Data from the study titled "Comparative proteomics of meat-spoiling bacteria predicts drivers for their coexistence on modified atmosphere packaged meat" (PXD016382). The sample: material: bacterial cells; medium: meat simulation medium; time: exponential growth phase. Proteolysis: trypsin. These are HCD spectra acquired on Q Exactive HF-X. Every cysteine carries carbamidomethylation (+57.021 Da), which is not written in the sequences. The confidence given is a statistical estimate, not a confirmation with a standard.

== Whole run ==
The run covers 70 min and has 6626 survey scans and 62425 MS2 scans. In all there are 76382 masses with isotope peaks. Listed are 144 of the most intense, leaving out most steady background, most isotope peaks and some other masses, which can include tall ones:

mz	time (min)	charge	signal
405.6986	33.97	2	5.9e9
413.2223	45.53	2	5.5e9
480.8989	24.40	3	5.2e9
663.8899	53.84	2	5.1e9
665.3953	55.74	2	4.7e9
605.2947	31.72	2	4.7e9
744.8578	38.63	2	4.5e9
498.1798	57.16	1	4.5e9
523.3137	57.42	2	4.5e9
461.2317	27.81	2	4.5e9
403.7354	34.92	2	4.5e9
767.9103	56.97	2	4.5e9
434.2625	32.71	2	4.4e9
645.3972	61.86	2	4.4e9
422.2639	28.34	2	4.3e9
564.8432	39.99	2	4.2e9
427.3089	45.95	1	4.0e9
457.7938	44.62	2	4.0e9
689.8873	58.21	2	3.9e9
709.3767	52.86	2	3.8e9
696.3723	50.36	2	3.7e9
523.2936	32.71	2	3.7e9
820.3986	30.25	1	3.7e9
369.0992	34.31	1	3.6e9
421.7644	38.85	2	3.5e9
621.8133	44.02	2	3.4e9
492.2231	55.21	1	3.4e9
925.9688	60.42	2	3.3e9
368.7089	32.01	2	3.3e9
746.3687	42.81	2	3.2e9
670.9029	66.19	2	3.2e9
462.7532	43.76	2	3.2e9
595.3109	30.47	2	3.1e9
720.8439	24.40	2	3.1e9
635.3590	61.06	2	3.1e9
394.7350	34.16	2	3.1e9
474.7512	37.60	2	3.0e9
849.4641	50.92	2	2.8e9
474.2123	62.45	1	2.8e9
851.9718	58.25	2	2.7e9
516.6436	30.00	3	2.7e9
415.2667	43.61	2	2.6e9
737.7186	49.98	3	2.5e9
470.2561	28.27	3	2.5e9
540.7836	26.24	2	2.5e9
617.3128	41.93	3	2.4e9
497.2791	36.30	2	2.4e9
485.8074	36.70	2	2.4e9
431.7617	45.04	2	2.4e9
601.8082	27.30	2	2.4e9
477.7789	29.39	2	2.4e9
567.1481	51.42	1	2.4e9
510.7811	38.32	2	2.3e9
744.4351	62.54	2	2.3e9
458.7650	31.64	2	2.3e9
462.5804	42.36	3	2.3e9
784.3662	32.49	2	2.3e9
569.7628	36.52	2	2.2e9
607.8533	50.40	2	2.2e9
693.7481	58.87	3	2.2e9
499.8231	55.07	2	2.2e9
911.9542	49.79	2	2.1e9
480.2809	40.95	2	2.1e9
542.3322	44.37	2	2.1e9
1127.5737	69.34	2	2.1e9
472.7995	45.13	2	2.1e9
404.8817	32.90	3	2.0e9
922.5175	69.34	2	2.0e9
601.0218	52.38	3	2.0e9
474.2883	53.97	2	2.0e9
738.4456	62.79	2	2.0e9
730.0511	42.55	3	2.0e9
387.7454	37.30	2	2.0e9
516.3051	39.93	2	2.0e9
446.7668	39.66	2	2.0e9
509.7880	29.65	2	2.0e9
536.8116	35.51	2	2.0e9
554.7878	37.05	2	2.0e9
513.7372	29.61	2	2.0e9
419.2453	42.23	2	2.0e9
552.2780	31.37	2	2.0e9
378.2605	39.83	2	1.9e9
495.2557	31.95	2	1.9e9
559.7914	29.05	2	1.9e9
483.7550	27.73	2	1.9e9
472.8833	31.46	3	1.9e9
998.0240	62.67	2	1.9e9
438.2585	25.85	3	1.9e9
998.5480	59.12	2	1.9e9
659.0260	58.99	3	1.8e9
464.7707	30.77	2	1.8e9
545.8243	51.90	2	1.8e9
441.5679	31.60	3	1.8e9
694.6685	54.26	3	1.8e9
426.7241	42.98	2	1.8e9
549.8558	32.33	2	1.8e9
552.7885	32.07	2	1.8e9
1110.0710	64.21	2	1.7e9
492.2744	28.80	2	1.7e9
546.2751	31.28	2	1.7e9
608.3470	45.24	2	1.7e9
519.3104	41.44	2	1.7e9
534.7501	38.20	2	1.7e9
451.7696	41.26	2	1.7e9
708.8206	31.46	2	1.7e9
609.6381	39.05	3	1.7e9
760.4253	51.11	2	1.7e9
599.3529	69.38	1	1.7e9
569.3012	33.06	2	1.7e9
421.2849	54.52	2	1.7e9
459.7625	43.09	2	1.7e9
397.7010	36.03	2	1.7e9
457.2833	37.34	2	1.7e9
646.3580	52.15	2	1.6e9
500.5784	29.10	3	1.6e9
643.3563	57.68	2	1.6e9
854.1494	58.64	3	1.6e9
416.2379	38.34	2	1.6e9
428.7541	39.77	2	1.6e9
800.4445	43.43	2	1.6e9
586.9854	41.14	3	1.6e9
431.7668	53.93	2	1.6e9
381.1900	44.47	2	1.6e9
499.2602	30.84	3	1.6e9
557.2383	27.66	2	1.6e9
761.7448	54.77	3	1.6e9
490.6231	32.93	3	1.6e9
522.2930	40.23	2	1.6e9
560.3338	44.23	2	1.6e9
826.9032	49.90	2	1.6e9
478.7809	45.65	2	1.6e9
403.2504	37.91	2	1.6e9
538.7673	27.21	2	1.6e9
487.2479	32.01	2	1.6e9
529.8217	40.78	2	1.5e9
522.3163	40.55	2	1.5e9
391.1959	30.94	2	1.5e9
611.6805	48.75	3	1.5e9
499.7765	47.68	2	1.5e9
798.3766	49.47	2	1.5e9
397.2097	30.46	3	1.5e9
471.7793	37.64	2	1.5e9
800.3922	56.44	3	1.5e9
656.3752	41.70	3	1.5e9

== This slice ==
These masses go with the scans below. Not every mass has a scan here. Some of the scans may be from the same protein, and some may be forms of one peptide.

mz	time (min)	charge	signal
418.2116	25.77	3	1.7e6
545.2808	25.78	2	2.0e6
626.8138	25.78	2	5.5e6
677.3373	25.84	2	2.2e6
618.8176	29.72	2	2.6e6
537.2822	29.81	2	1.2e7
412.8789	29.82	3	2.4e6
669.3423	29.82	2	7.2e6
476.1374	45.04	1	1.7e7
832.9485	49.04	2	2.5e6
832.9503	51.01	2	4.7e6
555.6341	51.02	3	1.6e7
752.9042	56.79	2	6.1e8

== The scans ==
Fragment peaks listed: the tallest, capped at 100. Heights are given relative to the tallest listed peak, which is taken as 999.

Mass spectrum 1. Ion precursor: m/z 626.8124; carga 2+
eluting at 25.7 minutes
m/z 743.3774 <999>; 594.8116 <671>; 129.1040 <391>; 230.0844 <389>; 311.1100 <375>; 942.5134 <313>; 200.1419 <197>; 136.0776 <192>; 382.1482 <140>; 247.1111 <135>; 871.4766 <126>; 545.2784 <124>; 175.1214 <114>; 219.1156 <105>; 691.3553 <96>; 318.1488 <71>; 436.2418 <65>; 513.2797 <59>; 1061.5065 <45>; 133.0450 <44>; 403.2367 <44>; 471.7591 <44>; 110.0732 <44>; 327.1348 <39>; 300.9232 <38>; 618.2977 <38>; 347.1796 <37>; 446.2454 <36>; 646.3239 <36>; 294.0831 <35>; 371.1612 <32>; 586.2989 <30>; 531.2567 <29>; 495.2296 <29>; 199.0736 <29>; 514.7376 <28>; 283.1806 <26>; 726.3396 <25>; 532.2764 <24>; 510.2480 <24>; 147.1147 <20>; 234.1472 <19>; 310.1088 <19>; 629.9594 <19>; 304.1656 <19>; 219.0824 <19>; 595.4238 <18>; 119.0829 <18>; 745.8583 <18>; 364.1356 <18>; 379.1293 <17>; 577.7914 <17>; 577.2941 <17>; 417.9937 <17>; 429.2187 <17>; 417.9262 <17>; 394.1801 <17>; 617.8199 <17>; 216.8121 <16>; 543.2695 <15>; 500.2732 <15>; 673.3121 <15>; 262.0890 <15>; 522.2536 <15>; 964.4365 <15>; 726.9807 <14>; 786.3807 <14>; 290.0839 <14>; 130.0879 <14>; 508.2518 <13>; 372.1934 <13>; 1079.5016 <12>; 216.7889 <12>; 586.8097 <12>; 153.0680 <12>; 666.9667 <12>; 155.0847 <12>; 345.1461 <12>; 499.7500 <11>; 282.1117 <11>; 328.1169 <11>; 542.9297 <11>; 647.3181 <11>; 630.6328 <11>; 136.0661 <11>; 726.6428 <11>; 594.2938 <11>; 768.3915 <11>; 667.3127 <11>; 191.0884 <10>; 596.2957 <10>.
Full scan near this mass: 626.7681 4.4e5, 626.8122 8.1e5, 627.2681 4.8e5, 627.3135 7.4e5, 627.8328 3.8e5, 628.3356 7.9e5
Suggested sequence: YM(+15.99)AKPNEVER, 0.99
Matched peaks:
mz,ion
175.1214,y1
304.1656,y2
403.2367,y3
532.2764,y4
646.3239,y5
743.3774,y6
372.1934,y6++
871.4766,y7
436.2418,y7++
942.5134,y8
471.7591,y8++
545.2784,y9++
311.1100,b2
382.1482,b3
510.2480,b4
513.2797,y9-CH4SO++
247.1111,b2-CH4SO
318.1488,b3-CH4SO
364.1356,b3-H2O
446.2454,b4-CH4SO
594.8116,parent-CH4SO++
618.2977,parent-NH3++
191.0884,int M(+15.99)A-CO
200.1419,int AK
219.0824,int M(+15.99)A
347.1796,int M(+15.99)AK
136.0776,Y immonium

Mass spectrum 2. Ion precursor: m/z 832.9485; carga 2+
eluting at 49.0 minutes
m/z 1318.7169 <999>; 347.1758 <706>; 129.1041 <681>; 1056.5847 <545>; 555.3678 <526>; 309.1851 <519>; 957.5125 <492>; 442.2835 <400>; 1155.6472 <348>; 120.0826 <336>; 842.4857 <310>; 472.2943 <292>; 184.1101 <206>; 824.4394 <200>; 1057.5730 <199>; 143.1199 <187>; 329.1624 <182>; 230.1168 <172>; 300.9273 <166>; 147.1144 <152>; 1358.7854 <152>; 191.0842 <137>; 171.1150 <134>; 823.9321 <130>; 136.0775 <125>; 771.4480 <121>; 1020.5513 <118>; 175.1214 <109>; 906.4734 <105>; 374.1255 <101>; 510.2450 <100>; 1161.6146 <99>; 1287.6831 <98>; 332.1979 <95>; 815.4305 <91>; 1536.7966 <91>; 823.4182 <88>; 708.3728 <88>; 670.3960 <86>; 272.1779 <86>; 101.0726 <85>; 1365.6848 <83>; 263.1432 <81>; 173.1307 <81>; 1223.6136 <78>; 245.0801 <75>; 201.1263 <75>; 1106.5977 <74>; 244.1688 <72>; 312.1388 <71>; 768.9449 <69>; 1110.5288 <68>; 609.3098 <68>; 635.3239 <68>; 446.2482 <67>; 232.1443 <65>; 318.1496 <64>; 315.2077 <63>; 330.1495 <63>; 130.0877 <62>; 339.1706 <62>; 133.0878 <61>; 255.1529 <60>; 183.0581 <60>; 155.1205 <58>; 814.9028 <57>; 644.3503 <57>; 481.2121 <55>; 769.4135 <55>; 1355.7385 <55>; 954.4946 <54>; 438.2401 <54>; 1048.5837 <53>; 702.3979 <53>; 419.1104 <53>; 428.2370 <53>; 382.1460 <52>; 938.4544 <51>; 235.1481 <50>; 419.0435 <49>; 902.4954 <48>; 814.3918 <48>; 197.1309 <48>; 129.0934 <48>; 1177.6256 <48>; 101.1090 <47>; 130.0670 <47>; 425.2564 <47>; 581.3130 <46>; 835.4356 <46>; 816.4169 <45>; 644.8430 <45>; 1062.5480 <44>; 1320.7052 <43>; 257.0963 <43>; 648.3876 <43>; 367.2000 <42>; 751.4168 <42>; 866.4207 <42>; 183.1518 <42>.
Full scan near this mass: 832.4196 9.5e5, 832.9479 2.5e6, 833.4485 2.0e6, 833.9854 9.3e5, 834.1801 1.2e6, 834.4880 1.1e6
Suggested sequence: KW(+31.99)YVVDATDIPLGR, 0.90
Matched peaks:
mz,ion
175.1214,y1
232.1443,y2
442.2835,y4
555.3678,y5
670.3960,y6
771.4480,y7
842.4857,y8
957.5125,y9
1056.5847,y10
1155.6472,y11
1318.7169,y12
1536.7966,y13
347.1758,b2
510.2450,b3
609.3098,b4
708.3728,b5
823.4182,b6
1110.5288,b9
1223.6136,b10
425.2564,y4-NH3
329.1624,b2-H2O
330.1495,b2-NH3
101.1090,a1
581.3130,a4
823.9321,parent-H2O++
824.4394,parent-NH3++
143.1199,int LG-CO
171.1150,int LG
235.1481,int YV-CO
263.1432,int YV
382.1460,int W(+31.99)Y
481.2121,int W(+31.99)YV
136.0775,Y immonium

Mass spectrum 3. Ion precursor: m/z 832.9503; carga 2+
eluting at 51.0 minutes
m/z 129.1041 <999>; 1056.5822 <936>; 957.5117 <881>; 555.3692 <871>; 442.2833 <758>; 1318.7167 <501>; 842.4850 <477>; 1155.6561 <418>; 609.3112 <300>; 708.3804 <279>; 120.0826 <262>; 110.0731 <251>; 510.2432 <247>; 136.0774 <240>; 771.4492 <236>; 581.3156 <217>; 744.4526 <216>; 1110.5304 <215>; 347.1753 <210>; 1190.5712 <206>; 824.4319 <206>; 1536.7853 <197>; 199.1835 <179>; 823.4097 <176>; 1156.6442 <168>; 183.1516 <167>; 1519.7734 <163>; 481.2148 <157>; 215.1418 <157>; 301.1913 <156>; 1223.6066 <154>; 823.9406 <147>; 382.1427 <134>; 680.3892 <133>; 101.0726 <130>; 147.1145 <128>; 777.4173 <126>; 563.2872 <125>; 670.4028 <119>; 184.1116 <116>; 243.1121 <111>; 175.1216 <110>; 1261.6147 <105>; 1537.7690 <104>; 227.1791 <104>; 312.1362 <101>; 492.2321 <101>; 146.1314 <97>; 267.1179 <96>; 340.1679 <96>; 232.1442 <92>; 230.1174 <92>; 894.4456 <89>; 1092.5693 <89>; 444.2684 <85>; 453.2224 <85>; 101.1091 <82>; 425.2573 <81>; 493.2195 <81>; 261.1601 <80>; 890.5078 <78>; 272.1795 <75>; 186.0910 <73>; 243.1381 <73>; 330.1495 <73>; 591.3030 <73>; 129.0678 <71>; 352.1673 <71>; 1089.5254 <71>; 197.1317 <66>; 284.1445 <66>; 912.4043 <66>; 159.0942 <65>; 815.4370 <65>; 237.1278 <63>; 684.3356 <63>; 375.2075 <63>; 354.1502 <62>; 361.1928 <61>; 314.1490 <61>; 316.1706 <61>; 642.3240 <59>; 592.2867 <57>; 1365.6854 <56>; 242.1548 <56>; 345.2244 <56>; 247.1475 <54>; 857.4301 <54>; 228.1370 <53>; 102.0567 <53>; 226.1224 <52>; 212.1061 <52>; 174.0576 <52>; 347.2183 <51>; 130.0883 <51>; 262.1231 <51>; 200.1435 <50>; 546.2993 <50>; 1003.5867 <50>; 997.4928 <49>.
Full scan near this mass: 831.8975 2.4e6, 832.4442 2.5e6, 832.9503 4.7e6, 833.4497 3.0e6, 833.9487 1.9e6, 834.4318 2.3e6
Same precursor as scan 2, but 2 min later. The peaks in common include that scan's y6, y7, y8, y9, y10, y11, y12 and y13.
Suggested sequence: KW(+31.99)YVVDATDIPLGR, 0.90
Matched peaks:
mz,ion
175.1216,y1
232.1442,y2
345.2244,y3
442.2833,y4
555.3692,y5
670.4028,y6
771.4492,y7
842.4850,y8
957.5117,y9
1056.5822,y10
1155.6561,y11
1318.7167,y12
1536.7853,y13
347.1753,b2
510.2432,b3
609.3112,b4
708.3804,b5
823.4097,b6
894.4456,b7
1110.5304,b9
1223.6066,b10
425.2573,y4-NH3
1519.7734,y13-NH3
330.1495,b2-NH3
492.2321,b3-H2O
493.2195,b3-NH3
591.3030,b4-H2O
592.2867,b4-NH3
101.1091,a1
581.3156,a4
680.3892,a5
823.9406,parent-H2O++
824.4319,parent-NH3++
354.1502,int W(+31.99)Y-CO
382.1427,int W(+31.99)Y
481.2148,int W(+31.99)YV
136.0774,Y immonium
159.0942,W immonium

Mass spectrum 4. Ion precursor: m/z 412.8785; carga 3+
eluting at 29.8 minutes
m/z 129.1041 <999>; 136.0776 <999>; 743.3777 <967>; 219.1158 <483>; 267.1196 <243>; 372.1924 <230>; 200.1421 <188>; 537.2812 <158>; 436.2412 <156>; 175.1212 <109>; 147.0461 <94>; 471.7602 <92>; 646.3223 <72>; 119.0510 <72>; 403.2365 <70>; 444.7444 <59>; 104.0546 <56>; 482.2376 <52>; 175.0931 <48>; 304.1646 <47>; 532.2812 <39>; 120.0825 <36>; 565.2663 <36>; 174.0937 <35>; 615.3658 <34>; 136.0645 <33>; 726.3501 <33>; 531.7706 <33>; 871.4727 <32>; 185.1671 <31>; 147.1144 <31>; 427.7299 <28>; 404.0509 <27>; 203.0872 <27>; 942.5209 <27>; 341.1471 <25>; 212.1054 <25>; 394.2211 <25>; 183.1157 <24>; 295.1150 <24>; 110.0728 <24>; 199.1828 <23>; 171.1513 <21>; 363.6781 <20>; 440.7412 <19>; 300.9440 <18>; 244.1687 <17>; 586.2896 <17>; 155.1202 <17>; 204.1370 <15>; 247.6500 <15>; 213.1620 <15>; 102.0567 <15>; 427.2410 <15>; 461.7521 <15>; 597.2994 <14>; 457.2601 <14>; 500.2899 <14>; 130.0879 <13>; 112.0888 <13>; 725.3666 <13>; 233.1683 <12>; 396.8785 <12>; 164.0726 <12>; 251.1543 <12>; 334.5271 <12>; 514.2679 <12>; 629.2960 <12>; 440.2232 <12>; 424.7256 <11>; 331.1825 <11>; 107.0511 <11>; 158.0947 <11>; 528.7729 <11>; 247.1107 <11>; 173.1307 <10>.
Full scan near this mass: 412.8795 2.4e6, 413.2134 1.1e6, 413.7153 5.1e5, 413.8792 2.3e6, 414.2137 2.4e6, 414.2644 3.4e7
Compared with scan 1, the neutral mass is about 16.00 Da lighter. Recurring here: scan 1's y4, y5, y6, y6++, y7, y7++, y8 and y8++. Moved by the same mass, divided by the ion's charge: scan 1's b2 to 295.1150, y9++ to 537.2812.
Suggested sequence: YMAKPNEVER, 0.99
Matched peaks:
mz,ion
175.1212,y1
304.1646,y2
403.2365,y3
532.2812,y4
646.3223,y5
743.3777,y6
372.1924,y6++
871.4727,y7
436.2412,y7++
942.5209,y8
471.7602,y8++
537.2812,y9++
295.1150,b2
158.0947,y1-NH3
514.2679,y4-H2O
629.2960,y5-NH3
725.3666,y6-H2O
726.3501,y6-NH3
363.6781,y6-NH3++
427.7299,y7-NH3++
528.7729,y9-NH3++
267.1196,a2
175.0931,int MA-CO
200.1421,int AK
203.0872,int MA
212.1054,int PN
331.1825,int MAK
341.1471,int PNE
440.2232,int PNEV
102.0567,E immonium
104.0546,M immonium
112.0888,R-NH3 immonium
136.0776,Y immonium

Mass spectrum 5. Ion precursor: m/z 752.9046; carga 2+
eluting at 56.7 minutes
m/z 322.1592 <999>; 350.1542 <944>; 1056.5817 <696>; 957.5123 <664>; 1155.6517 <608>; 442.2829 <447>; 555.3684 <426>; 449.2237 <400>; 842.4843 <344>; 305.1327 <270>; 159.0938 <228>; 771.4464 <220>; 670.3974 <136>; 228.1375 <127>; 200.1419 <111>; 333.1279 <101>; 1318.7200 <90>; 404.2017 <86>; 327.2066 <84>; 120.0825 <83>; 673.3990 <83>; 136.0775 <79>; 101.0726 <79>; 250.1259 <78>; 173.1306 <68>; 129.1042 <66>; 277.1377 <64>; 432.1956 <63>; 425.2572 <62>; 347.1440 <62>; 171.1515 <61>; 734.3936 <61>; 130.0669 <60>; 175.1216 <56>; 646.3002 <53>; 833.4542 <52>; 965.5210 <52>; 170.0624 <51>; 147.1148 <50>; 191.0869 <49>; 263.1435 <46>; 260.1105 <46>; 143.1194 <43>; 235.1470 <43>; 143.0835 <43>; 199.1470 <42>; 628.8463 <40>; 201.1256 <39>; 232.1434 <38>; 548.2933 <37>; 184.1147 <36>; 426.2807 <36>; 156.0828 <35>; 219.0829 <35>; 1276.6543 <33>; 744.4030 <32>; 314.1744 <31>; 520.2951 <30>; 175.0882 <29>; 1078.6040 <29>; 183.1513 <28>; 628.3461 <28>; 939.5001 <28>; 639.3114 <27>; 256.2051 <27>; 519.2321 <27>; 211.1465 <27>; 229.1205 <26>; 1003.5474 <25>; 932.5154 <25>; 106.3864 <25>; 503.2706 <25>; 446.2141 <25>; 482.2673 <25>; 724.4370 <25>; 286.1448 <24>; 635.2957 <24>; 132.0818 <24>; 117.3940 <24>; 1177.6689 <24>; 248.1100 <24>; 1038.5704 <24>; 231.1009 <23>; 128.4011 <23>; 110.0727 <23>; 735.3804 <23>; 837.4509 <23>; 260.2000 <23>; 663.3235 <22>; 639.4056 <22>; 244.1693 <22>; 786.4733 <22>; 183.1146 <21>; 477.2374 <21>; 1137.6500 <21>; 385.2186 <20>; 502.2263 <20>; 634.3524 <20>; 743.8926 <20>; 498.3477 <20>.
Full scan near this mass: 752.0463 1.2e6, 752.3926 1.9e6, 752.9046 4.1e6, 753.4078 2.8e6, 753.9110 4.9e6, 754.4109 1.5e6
Against scan 2, the neutral mass is about 160.09 Da lighter. The peaks in common include that scan's y5, y6, y7, y8, y9, y10, y11 and y12. Moved by the same mass: that scan's b3 to 350.1542 (b2 here), b4 to 449.2237 (b3 here), b5 to 548.2933 (b4 here), b6 to 663.3235 (b5 here).
Suggested sequence: WYVVDATDIPLGR, 0.99
Matched peaks:
mz,ion
175.1216,y1
232.1434,y2
442.2829,y4
555.3684,y5
670.3974,y6
771.4464,y7
842.4843,y8
957.5123,y9
1056.5817,y10
1155.6517,y11
1318.7200,y12
350.1542,b2
449.2237,b3
548.2933,b4
663.3235,b5
425.2572,y4-NH3
939.5001,y9-H2O
1038.5704,y10-H2O
1137.6500,y11-H2O
322.1592,a2
520.2951,a4
743.8926,parent-H2O++
171.1515,int VV-CO
183.1513,int IP-CO
199.1470,int VV
201.1256,int DI-CO
211.1465,int IP
229.1205,int DI
235.1470,int YV-CO
263.1435,int YV
286.1448,int VDA
314.1744,int VVD
477.2374,int YVVD
136.0775,Y immonium
159.0938,W immonium

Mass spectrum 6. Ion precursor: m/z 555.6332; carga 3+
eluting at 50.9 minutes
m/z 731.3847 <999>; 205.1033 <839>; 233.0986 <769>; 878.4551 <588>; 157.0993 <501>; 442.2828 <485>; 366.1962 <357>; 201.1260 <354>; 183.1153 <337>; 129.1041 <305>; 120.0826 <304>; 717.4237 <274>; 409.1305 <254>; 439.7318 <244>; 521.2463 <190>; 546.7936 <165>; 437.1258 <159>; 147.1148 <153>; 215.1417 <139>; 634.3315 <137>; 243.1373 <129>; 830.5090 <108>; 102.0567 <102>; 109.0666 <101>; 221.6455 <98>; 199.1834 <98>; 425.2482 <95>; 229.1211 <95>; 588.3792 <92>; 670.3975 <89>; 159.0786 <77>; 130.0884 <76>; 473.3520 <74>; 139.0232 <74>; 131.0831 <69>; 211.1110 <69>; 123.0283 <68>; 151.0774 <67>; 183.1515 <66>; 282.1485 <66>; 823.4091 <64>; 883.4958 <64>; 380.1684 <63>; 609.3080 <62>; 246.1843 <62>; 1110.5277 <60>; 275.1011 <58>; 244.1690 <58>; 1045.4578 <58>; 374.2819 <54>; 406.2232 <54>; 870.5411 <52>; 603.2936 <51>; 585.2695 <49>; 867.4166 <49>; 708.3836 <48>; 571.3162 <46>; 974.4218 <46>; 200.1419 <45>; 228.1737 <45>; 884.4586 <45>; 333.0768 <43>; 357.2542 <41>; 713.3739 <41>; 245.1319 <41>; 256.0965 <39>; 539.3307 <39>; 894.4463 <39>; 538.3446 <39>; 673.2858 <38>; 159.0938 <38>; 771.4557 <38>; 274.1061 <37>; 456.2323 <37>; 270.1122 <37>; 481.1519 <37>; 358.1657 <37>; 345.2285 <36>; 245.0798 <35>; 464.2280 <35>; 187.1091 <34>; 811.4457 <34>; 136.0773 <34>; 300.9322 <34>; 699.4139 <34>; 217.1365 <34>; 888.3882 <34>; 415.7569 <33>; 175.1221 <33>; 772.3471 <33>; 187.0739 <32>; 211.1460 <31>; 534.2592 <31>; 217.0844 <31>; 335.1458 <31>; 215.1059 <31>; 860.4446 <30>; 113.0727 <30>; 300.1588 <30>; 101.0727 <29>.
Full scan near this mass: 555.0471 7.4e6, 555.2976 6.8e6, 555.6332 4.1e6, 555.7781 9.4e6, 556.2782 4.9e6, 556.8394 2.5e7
Suggested sequence: KW(+31.99)YVVDATDIPLGR, 0.40; alternatively something unlisted, 0.60
Matched peaks:
mz,ion
175.1221,y1
345.2285,y3
442.2828,y4
221.6455,y4++
670.3975,y6
609.3080,b4
708.3836,b5
823.4091,b6
894.4463,b7
1110.5277,b9
538.3446,y5-NH3
136.0773,Y immonium
159.0938,W immonium

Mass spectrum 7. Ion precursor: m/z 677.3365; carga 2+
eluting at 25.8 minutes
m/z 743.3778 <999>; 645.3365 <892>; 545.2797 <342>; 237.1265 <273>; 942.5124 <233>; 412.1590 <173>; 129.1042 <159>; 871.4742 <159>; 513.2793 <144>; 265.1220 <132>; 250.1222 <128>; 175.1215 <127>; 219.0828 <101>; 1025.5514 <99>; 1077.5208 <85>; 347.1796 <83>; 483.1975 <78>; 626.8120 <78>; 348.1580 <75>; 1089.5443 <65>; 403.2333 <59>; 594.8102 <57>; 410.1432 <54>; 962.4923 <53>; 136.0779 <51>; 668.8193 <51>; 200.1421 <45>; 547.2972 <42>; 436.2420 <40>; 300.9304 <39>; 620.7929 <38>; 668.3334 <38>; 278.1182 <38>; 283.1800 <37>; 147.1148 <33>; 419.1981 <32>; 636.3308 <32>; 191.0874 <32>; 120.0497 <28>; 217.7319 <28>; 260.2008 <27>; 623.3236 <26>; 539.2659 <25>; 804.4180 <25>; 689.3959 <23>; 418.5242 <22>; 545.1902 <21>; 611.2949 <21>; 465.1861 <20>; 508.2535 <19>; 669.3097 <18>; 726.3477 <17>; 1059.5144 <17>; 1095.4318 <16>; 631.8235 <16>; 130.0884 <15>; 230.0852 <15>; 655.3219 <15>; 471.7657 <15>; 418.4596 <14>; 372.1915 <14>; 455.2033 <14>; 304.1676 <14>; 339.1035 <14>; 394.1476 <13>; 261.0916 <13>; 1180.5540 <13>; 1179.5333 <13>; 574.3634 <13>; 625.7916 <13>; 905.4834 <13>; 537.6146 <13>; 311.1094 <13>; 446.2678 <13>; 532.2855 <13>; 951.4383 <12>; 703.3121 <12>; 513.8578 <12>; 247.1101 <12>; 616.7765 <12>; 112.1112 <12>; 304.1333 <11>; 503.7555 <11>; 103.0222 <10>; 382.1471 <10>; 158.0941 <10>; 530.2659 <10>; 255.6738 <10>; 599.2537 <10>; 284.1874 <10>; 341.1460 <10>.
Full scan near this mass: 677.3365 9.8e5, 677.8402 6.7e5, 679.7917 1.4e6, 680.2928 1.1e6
Relative to scan 1, the neutral mass is about 101.05 Da heavier. Recurring here: that scan's y3, y4, y6, y6++, y7, y7++, y8 and y9++. Moved by the same mass: that scan's b2 to 412.1590 (b3 here), b3 to 483.1975 (b4 here), b4 to 611.2949 (b5 here).
Suggested sequence: TYM(+15.99)AKPNEVER, 0.99
Matched peaks:
mz,ion
175.1215,y1
304.1676,y2
403.2333,y3
532.2855,y4
743.3778,y6
372.1915,y6++
871.4742,y7
436.2420,y7++
942.5124,y8
1089.5443,y9
545.2797,y9++
626.8120,y10++
265.1220,b2
412.1590,b3
483.1975,b4
611.2949,b5
951.4383,b8
158.0941,y1-NH3
726.3477,y6-NH3
1025.5514,y9-CH4SO
513.2793,y9-CH4SO++
594.8102,y10-CH4SO++
247.1101,b2-H2O
348.1580,b3-CH4SO
394.1476,b3-H2O
419.1981,b4-CH4SO
465.1861,b4-H2O
547.2972,b5-CH4SO
237.1265,a2
455.2033,a4
645.3365,parent-CH4SO++
668.3334,parent-H2O++
668.8193,parent-NH3++
191.0874,int M(+15.99)A-CO
200.1421,int AK
219.0828,int M(+15.99)A
311.1094,int YM(+15.99)
347.1796,int M(+15.99)AK
382.1471,int YM(+15.99)A
136.0779,Y immonium

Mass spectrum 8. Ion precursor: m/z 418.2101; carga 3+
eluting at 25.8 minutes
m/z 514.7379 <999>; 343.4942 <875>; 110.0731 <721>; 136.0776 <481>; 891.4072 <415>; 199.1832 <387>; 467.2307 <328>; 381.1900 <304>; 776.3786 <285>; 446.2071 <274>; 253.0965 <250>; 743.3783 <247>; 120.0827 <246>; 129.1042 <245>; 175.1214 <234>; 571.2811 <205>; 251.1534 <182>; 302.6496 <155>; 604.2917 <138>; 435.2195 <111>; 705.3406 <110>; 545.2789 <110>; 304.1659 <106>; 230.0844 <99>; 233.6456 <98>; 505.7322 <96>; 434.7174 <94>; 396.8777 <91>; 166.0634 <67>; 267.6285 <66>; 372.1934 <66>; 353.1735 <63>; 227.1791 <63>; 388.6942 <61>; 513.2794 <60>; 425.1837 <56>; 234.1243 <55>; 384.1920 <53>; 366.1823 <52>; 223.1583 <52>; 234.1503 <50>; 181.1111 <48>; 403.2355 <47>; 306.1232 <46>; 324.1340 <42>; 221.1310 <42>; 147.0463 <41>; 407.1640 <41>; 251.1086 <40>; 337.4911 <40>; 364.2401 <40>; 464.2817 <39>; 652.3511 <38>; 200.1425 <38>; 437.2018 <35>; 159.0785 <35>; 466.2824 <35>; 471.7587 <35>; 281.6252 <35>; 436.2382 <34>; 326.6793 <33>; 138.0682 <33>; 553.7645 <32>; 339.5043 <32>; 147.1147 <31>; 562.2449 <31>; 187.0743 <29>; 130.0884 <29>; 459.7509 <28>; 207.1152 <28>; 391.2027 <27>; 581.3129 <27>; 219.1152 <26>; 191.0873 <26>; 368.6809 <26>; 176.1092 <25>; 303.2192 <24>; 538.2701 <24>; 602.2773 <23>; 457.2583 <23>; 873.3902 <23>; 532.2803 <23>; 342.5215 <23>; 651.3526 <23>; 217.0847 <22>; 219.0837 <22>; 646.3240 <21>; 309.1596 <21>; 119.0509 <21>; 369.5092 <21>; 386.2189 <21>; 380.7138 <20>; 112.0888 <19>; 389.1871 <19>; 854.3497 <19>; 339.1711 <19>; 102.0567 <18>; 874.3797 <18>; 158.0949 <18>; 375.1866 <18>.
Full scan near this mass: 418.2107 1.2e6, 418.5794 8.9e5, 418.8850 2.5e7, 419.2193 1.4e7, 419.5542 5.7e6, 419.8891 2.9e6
The same neutral mass as scan 1, in a different charge state and at about the same time. Shared peaks include that scan's y3, y4, y5, y6, y6++, y7++, y8++ and y9++.
Suggested sequence: YM(+15.99)AKPNEVER, 0.90
Matched peaks:
mz,ion
175.1214,y1
304.1659,y2
403.2355,y3
532.2803,y4
646.3240,y5
743.3783,y6
372.1934,y6++
436.2382,y7++
471.7587,y8++
545.2789,y9++
158.0949,y1-NH3
513.2794,y9-CH4SO++
396.8777,parent-CH4SO+++
102.0567,E immonium
112.0888,R-NH3 immonium
136.0776,Y immonium

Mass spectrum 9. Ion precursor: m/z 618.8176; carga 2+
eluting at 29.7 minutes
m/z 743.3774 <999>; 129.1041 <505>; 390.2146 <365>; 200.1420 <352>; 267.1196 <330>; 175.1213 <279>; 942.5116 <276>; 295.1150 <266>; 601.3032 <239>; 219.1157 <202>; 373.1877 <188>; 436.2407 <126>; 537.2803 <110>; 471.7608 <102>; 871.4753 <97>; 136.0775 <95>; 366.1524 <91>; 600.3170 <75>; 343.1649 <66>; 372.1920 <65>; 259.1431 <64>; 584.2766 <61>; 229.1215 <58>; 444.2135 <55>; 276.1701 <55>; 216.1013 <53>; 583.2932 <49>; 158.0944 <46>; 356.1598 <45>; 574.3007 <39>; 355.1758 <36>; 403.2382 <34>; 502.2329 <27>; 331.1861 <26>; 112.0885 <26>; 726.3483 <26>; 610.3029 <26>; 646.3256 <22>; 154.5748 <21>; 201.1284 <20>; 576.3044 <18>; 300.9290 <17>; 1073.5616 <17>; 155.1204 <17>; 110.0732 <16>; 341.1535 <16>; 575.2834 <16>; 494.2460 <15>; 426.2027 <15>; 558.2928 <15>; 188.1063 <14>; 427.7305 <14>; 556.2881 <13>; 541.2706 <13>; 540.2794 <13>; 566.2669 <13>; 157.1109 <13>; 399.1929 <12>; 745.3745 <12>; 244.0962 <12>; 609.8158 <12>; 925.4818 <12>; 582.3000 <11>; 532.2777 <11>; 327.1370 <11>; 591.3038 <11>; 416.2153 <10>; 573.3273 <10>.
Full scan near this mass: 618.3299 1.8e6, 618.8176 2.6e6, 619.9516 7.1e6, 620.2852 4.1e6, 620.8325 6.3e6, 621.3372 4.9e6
Same neutral mass as scan 4, in a different charge state and at about the same time. Recurring here: scan 4's y5, y6, y6++, y7, y7++, y8, y8++ and y9++.
Suggested sequence: YMAKPNEVER, 0.99
Matched peaks:
mz,ion
175.1213,y1
403.2382,y3
532.2777,y4
646.3256,y5
743.3774,y6
372.1920,y6++
871.4753,y7
436.2407,y7++
942.5116,y8
471.7608,y8++
1073.5616,y9
537.2803,y9++
295.1150,b2
366.1524,b3
494.2460,b4
591.3038,b5
157.1109,y1-H2O
158.0944,y1-NH3
726.3483,y6-NH3
427.7305,y7-NH3++
925.4818,y8-NH3
267.1196,a2
610.3029,parent-NH3++
200.1420,int AK
216.1013,int NE-CO
229.1215,int EV
244.0962,int NE
331.1861,int MAK
343.1649,int NEV
112.0885,R-NH3 immonium
136.0775,Y immonium

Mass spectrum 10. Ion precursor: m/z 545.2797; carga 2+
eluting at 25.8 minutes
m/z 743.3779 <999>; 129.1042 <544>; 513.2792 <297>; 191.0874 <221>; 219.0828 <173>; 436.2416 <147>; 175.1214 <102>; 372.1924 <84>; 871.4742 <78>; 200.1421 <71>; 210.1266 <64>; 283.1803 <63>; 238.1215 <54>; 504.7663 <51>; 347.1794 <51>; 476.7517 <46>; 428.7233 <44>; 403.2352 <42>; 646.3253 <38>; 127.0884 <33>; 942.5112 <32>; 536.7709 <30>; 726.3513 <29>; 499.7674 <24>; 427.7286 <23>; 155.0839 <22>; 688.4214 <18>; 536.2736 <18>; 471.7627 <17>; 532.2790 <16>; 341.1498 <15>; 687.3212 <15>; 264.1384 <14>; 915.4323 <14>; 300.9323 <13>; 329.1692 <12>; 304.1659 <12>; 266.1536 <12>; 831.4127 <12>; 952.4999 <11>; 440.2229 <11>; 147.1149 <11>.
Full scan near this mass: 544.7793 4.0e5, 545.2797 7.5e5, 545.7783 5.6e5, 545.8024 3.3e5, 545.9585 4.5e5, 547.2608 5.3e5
Relative to scan 8, the neutral mass is about 163.06 Da lighter. The two peak together, so the shorter may have broken off the longer in the ion source. The peaks in common include scan 8's y2, y3, y4, y5, y6, y6++, y7++ and y8++.
Suggested sequence: M(+15.99)AKPNEVER, 0.99
Matched peaks:
mz,ion
175.1214,y1
304.1659,y2
403.2352,y3
532.2790,y4
646.3253,y5
743.3779,y6
372.1924,y6++
871.4742,y7
436.2416,y7++
942.5112,y8
471.7627,y8++
219.0828,b2
347.1794,b3
687.3212,b6
915.4323,b8
726.3513,y6-NH3
427.7286,y7-NH3++
155.0839,b2-CH4SO
283.1803,b3-CH4SO
329.1692,b3-H2O
191.0874,a2
513.2792,parent-CH4SO++
536.2736,parent-H2O++
536.7709,parent-NH3++
200.1421,int AK
341.1498,int PNE
440.2229,int PNEV

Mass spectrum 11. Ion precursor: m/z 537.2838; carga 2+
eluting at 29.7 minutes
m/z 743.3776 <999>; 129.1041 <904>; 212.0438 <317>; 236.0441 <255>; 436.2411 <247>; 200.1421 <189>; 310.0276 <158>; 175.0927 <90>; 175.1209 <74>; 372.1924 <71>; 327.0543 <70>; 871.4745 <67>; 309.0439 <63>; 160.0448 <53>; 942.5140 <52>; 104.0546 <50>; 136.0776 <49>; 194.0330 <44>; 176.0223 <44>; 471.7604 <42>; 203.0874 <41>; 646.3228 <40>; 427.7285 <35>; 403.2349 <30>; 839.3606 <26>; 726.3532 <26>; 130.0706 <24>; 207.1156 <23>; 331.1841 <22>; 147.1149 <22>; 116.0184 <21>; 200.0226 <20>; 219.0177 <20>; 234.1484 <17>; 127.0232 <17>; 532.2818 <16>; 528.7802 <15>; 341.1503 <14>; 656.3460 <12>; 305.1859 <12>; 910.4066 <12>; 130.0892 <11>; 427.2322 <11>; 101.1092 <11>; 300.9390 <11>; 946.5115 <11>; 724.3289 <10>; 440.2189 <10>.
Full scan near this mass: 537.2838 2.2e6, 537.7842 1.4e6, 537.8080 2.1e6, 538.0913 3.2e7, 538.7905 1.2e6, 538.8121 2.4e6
Against scan 10, the neutral mass is about 15.99 Da lighter. Shared peaks include that scan's y4, y5, y6, y6++, y7, y7++, y8 and y8++. Shifted by that mass: scan 10's b2 to 203.0874, b3 to 331.1841.
Suggested sequence: MAKPNEVER, 0.99
Matched peaks:
mz,ion
175.1209,y1
403.2349,y3
532.2818,y4
646.3228,y5
743.3776,y6
372.1924,y6++
871.4745,y7
436.2411,y7++
942.5140,y8
471.7604,y8++
203.0874,b2
331.1841,b3
726.3532,y6-NH3
427.2322,y7-H2O++
427.7285,y7-NH3++
175.0927,a2
200.1421,int AK
341.1503,int PNE
440.2189,int PNEV
101.1092,K immonium
104.0546,M immonium

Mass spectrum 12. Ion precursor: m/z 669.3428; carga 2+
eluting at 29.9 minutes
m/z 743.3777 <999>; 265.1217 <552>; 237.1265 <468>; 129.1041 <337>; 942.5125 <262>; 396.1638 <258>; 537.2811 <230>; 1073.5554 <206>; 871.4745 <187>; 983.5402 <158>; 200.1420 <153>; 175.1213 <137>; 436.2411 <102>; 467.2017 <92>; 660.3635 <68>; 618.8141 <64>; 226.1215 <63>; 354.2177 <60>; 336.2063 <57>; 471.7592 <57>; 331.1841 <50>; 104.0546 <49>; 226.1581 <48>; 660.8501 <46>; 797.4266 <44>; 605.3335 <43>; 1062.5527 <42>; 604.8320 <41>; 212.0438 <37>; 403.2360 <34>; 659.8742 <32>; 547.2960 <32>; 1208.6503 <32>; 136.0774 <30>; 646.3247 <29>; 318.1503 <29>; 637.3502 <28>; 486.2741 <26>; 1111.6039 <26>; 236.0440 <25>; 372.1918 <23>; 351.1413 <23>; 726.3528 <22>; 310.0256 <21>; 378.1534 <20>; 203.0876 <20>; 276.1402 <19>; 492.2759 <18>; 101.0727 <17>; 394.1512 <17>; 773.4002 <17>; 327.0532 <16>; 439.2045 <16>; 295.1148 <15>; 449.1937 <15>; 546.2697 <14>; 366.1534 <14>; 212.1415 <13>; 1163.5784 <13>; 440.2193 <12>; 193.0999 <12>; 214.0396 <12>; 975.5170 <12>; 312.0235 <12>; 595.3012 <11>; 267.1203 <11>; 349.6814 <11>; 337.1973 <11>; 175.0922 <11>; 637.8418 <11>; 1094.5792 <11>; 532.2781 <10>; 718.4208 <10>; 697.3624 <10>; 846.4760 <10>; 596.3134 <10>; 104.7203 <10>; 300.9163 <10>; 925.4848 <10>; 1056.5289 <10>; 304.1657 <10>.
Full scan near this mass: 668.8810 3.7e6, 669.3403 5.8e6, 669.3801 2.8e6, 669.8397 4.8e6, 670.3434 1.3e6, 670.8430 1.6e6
Compared with scan 7, this peptide measures about 15.99 Da lighter. Recurring here: that scan's y2, y3, y4, y6, y6++, y7, y7++ and y8. Shifted by that mass, divided by the ion's charge: that scan's b3 to 396.1638, b4 to 467.2017, b5 to 595.3012, y9 to 1073.5554, y9++ to 537.2811.
Suggested sequence: TYMAKPNEVER, 0.99
Matched peaks:
mz,ion
175.1213,y1
304.1657,y2
403.2360,y3
532.2781,y4
646.3247,y5
743.3777,y6
372.1918,y6++
871.4745,y7
436.2411,y7++
942.5125,y8
471.7592,y8++
1073.5554,y9
537.2811,y9++
618.8141,y10++
265.1217,b2
396.1638,b3
467.2017,b4
595.3012,b5
726.3528,y6-NH3
925.4848,y8-NH3
1056.5289,y9-NH3
378.1534,b3-H2O
449.1937,b4-H2O
237.1265,a2
439.2045,a4
175.0922,int MA-CO
200.1420,int AK
203.0876,int MA
226.1581,int KP
267.1203,int YM-CO
295.1148,int YM
331.1841,int MAK
366.1534,int YMA
440.2193,int PNEV
104.0546,M immonium
136.0774,Y immonium

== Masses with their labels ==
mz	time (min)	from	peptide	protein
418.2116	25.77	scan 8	YM(+15.99)AKPNEVER	rplM
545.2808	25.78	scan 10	M(+15.99)AKPNEVER	rplM
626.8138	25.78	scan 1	YM(+15.99)AKPNEVER	rplM
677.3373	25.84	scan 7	TYM(+15.99)AKPNEVER	rplM
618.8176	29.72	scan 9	YMAKPNEVER	rplM
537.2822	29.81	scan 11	MAKPNEVER	rplM
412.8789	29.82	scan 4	YMAKPNEVER	rplM
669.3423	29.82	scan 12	TYMAKPNEVER	rplM
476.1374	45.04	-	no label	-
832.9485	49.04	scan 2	KW(+31.99)YVVDATDIPLGR	rplM
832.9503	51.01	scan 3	KW(+31.99)YVVDATDIPLGR	rplM
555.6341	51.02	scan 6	KW(+31.99)YVVDATDIPLGR (only a guess)	rplM, if the peptide is right
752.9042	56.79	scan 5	WYVVDATDIPLGR	rplM

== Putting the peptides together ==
- Scans 1, 2, 3, 4, 5, 7, 8, 9, 10, 11 and 12: 5 peptides of Large ribosomal subunit protein uL13 (rplM, A0AAW9JRP5). These scans cover residues 4-28 of its 147 residues. Scan 6 may belong here too.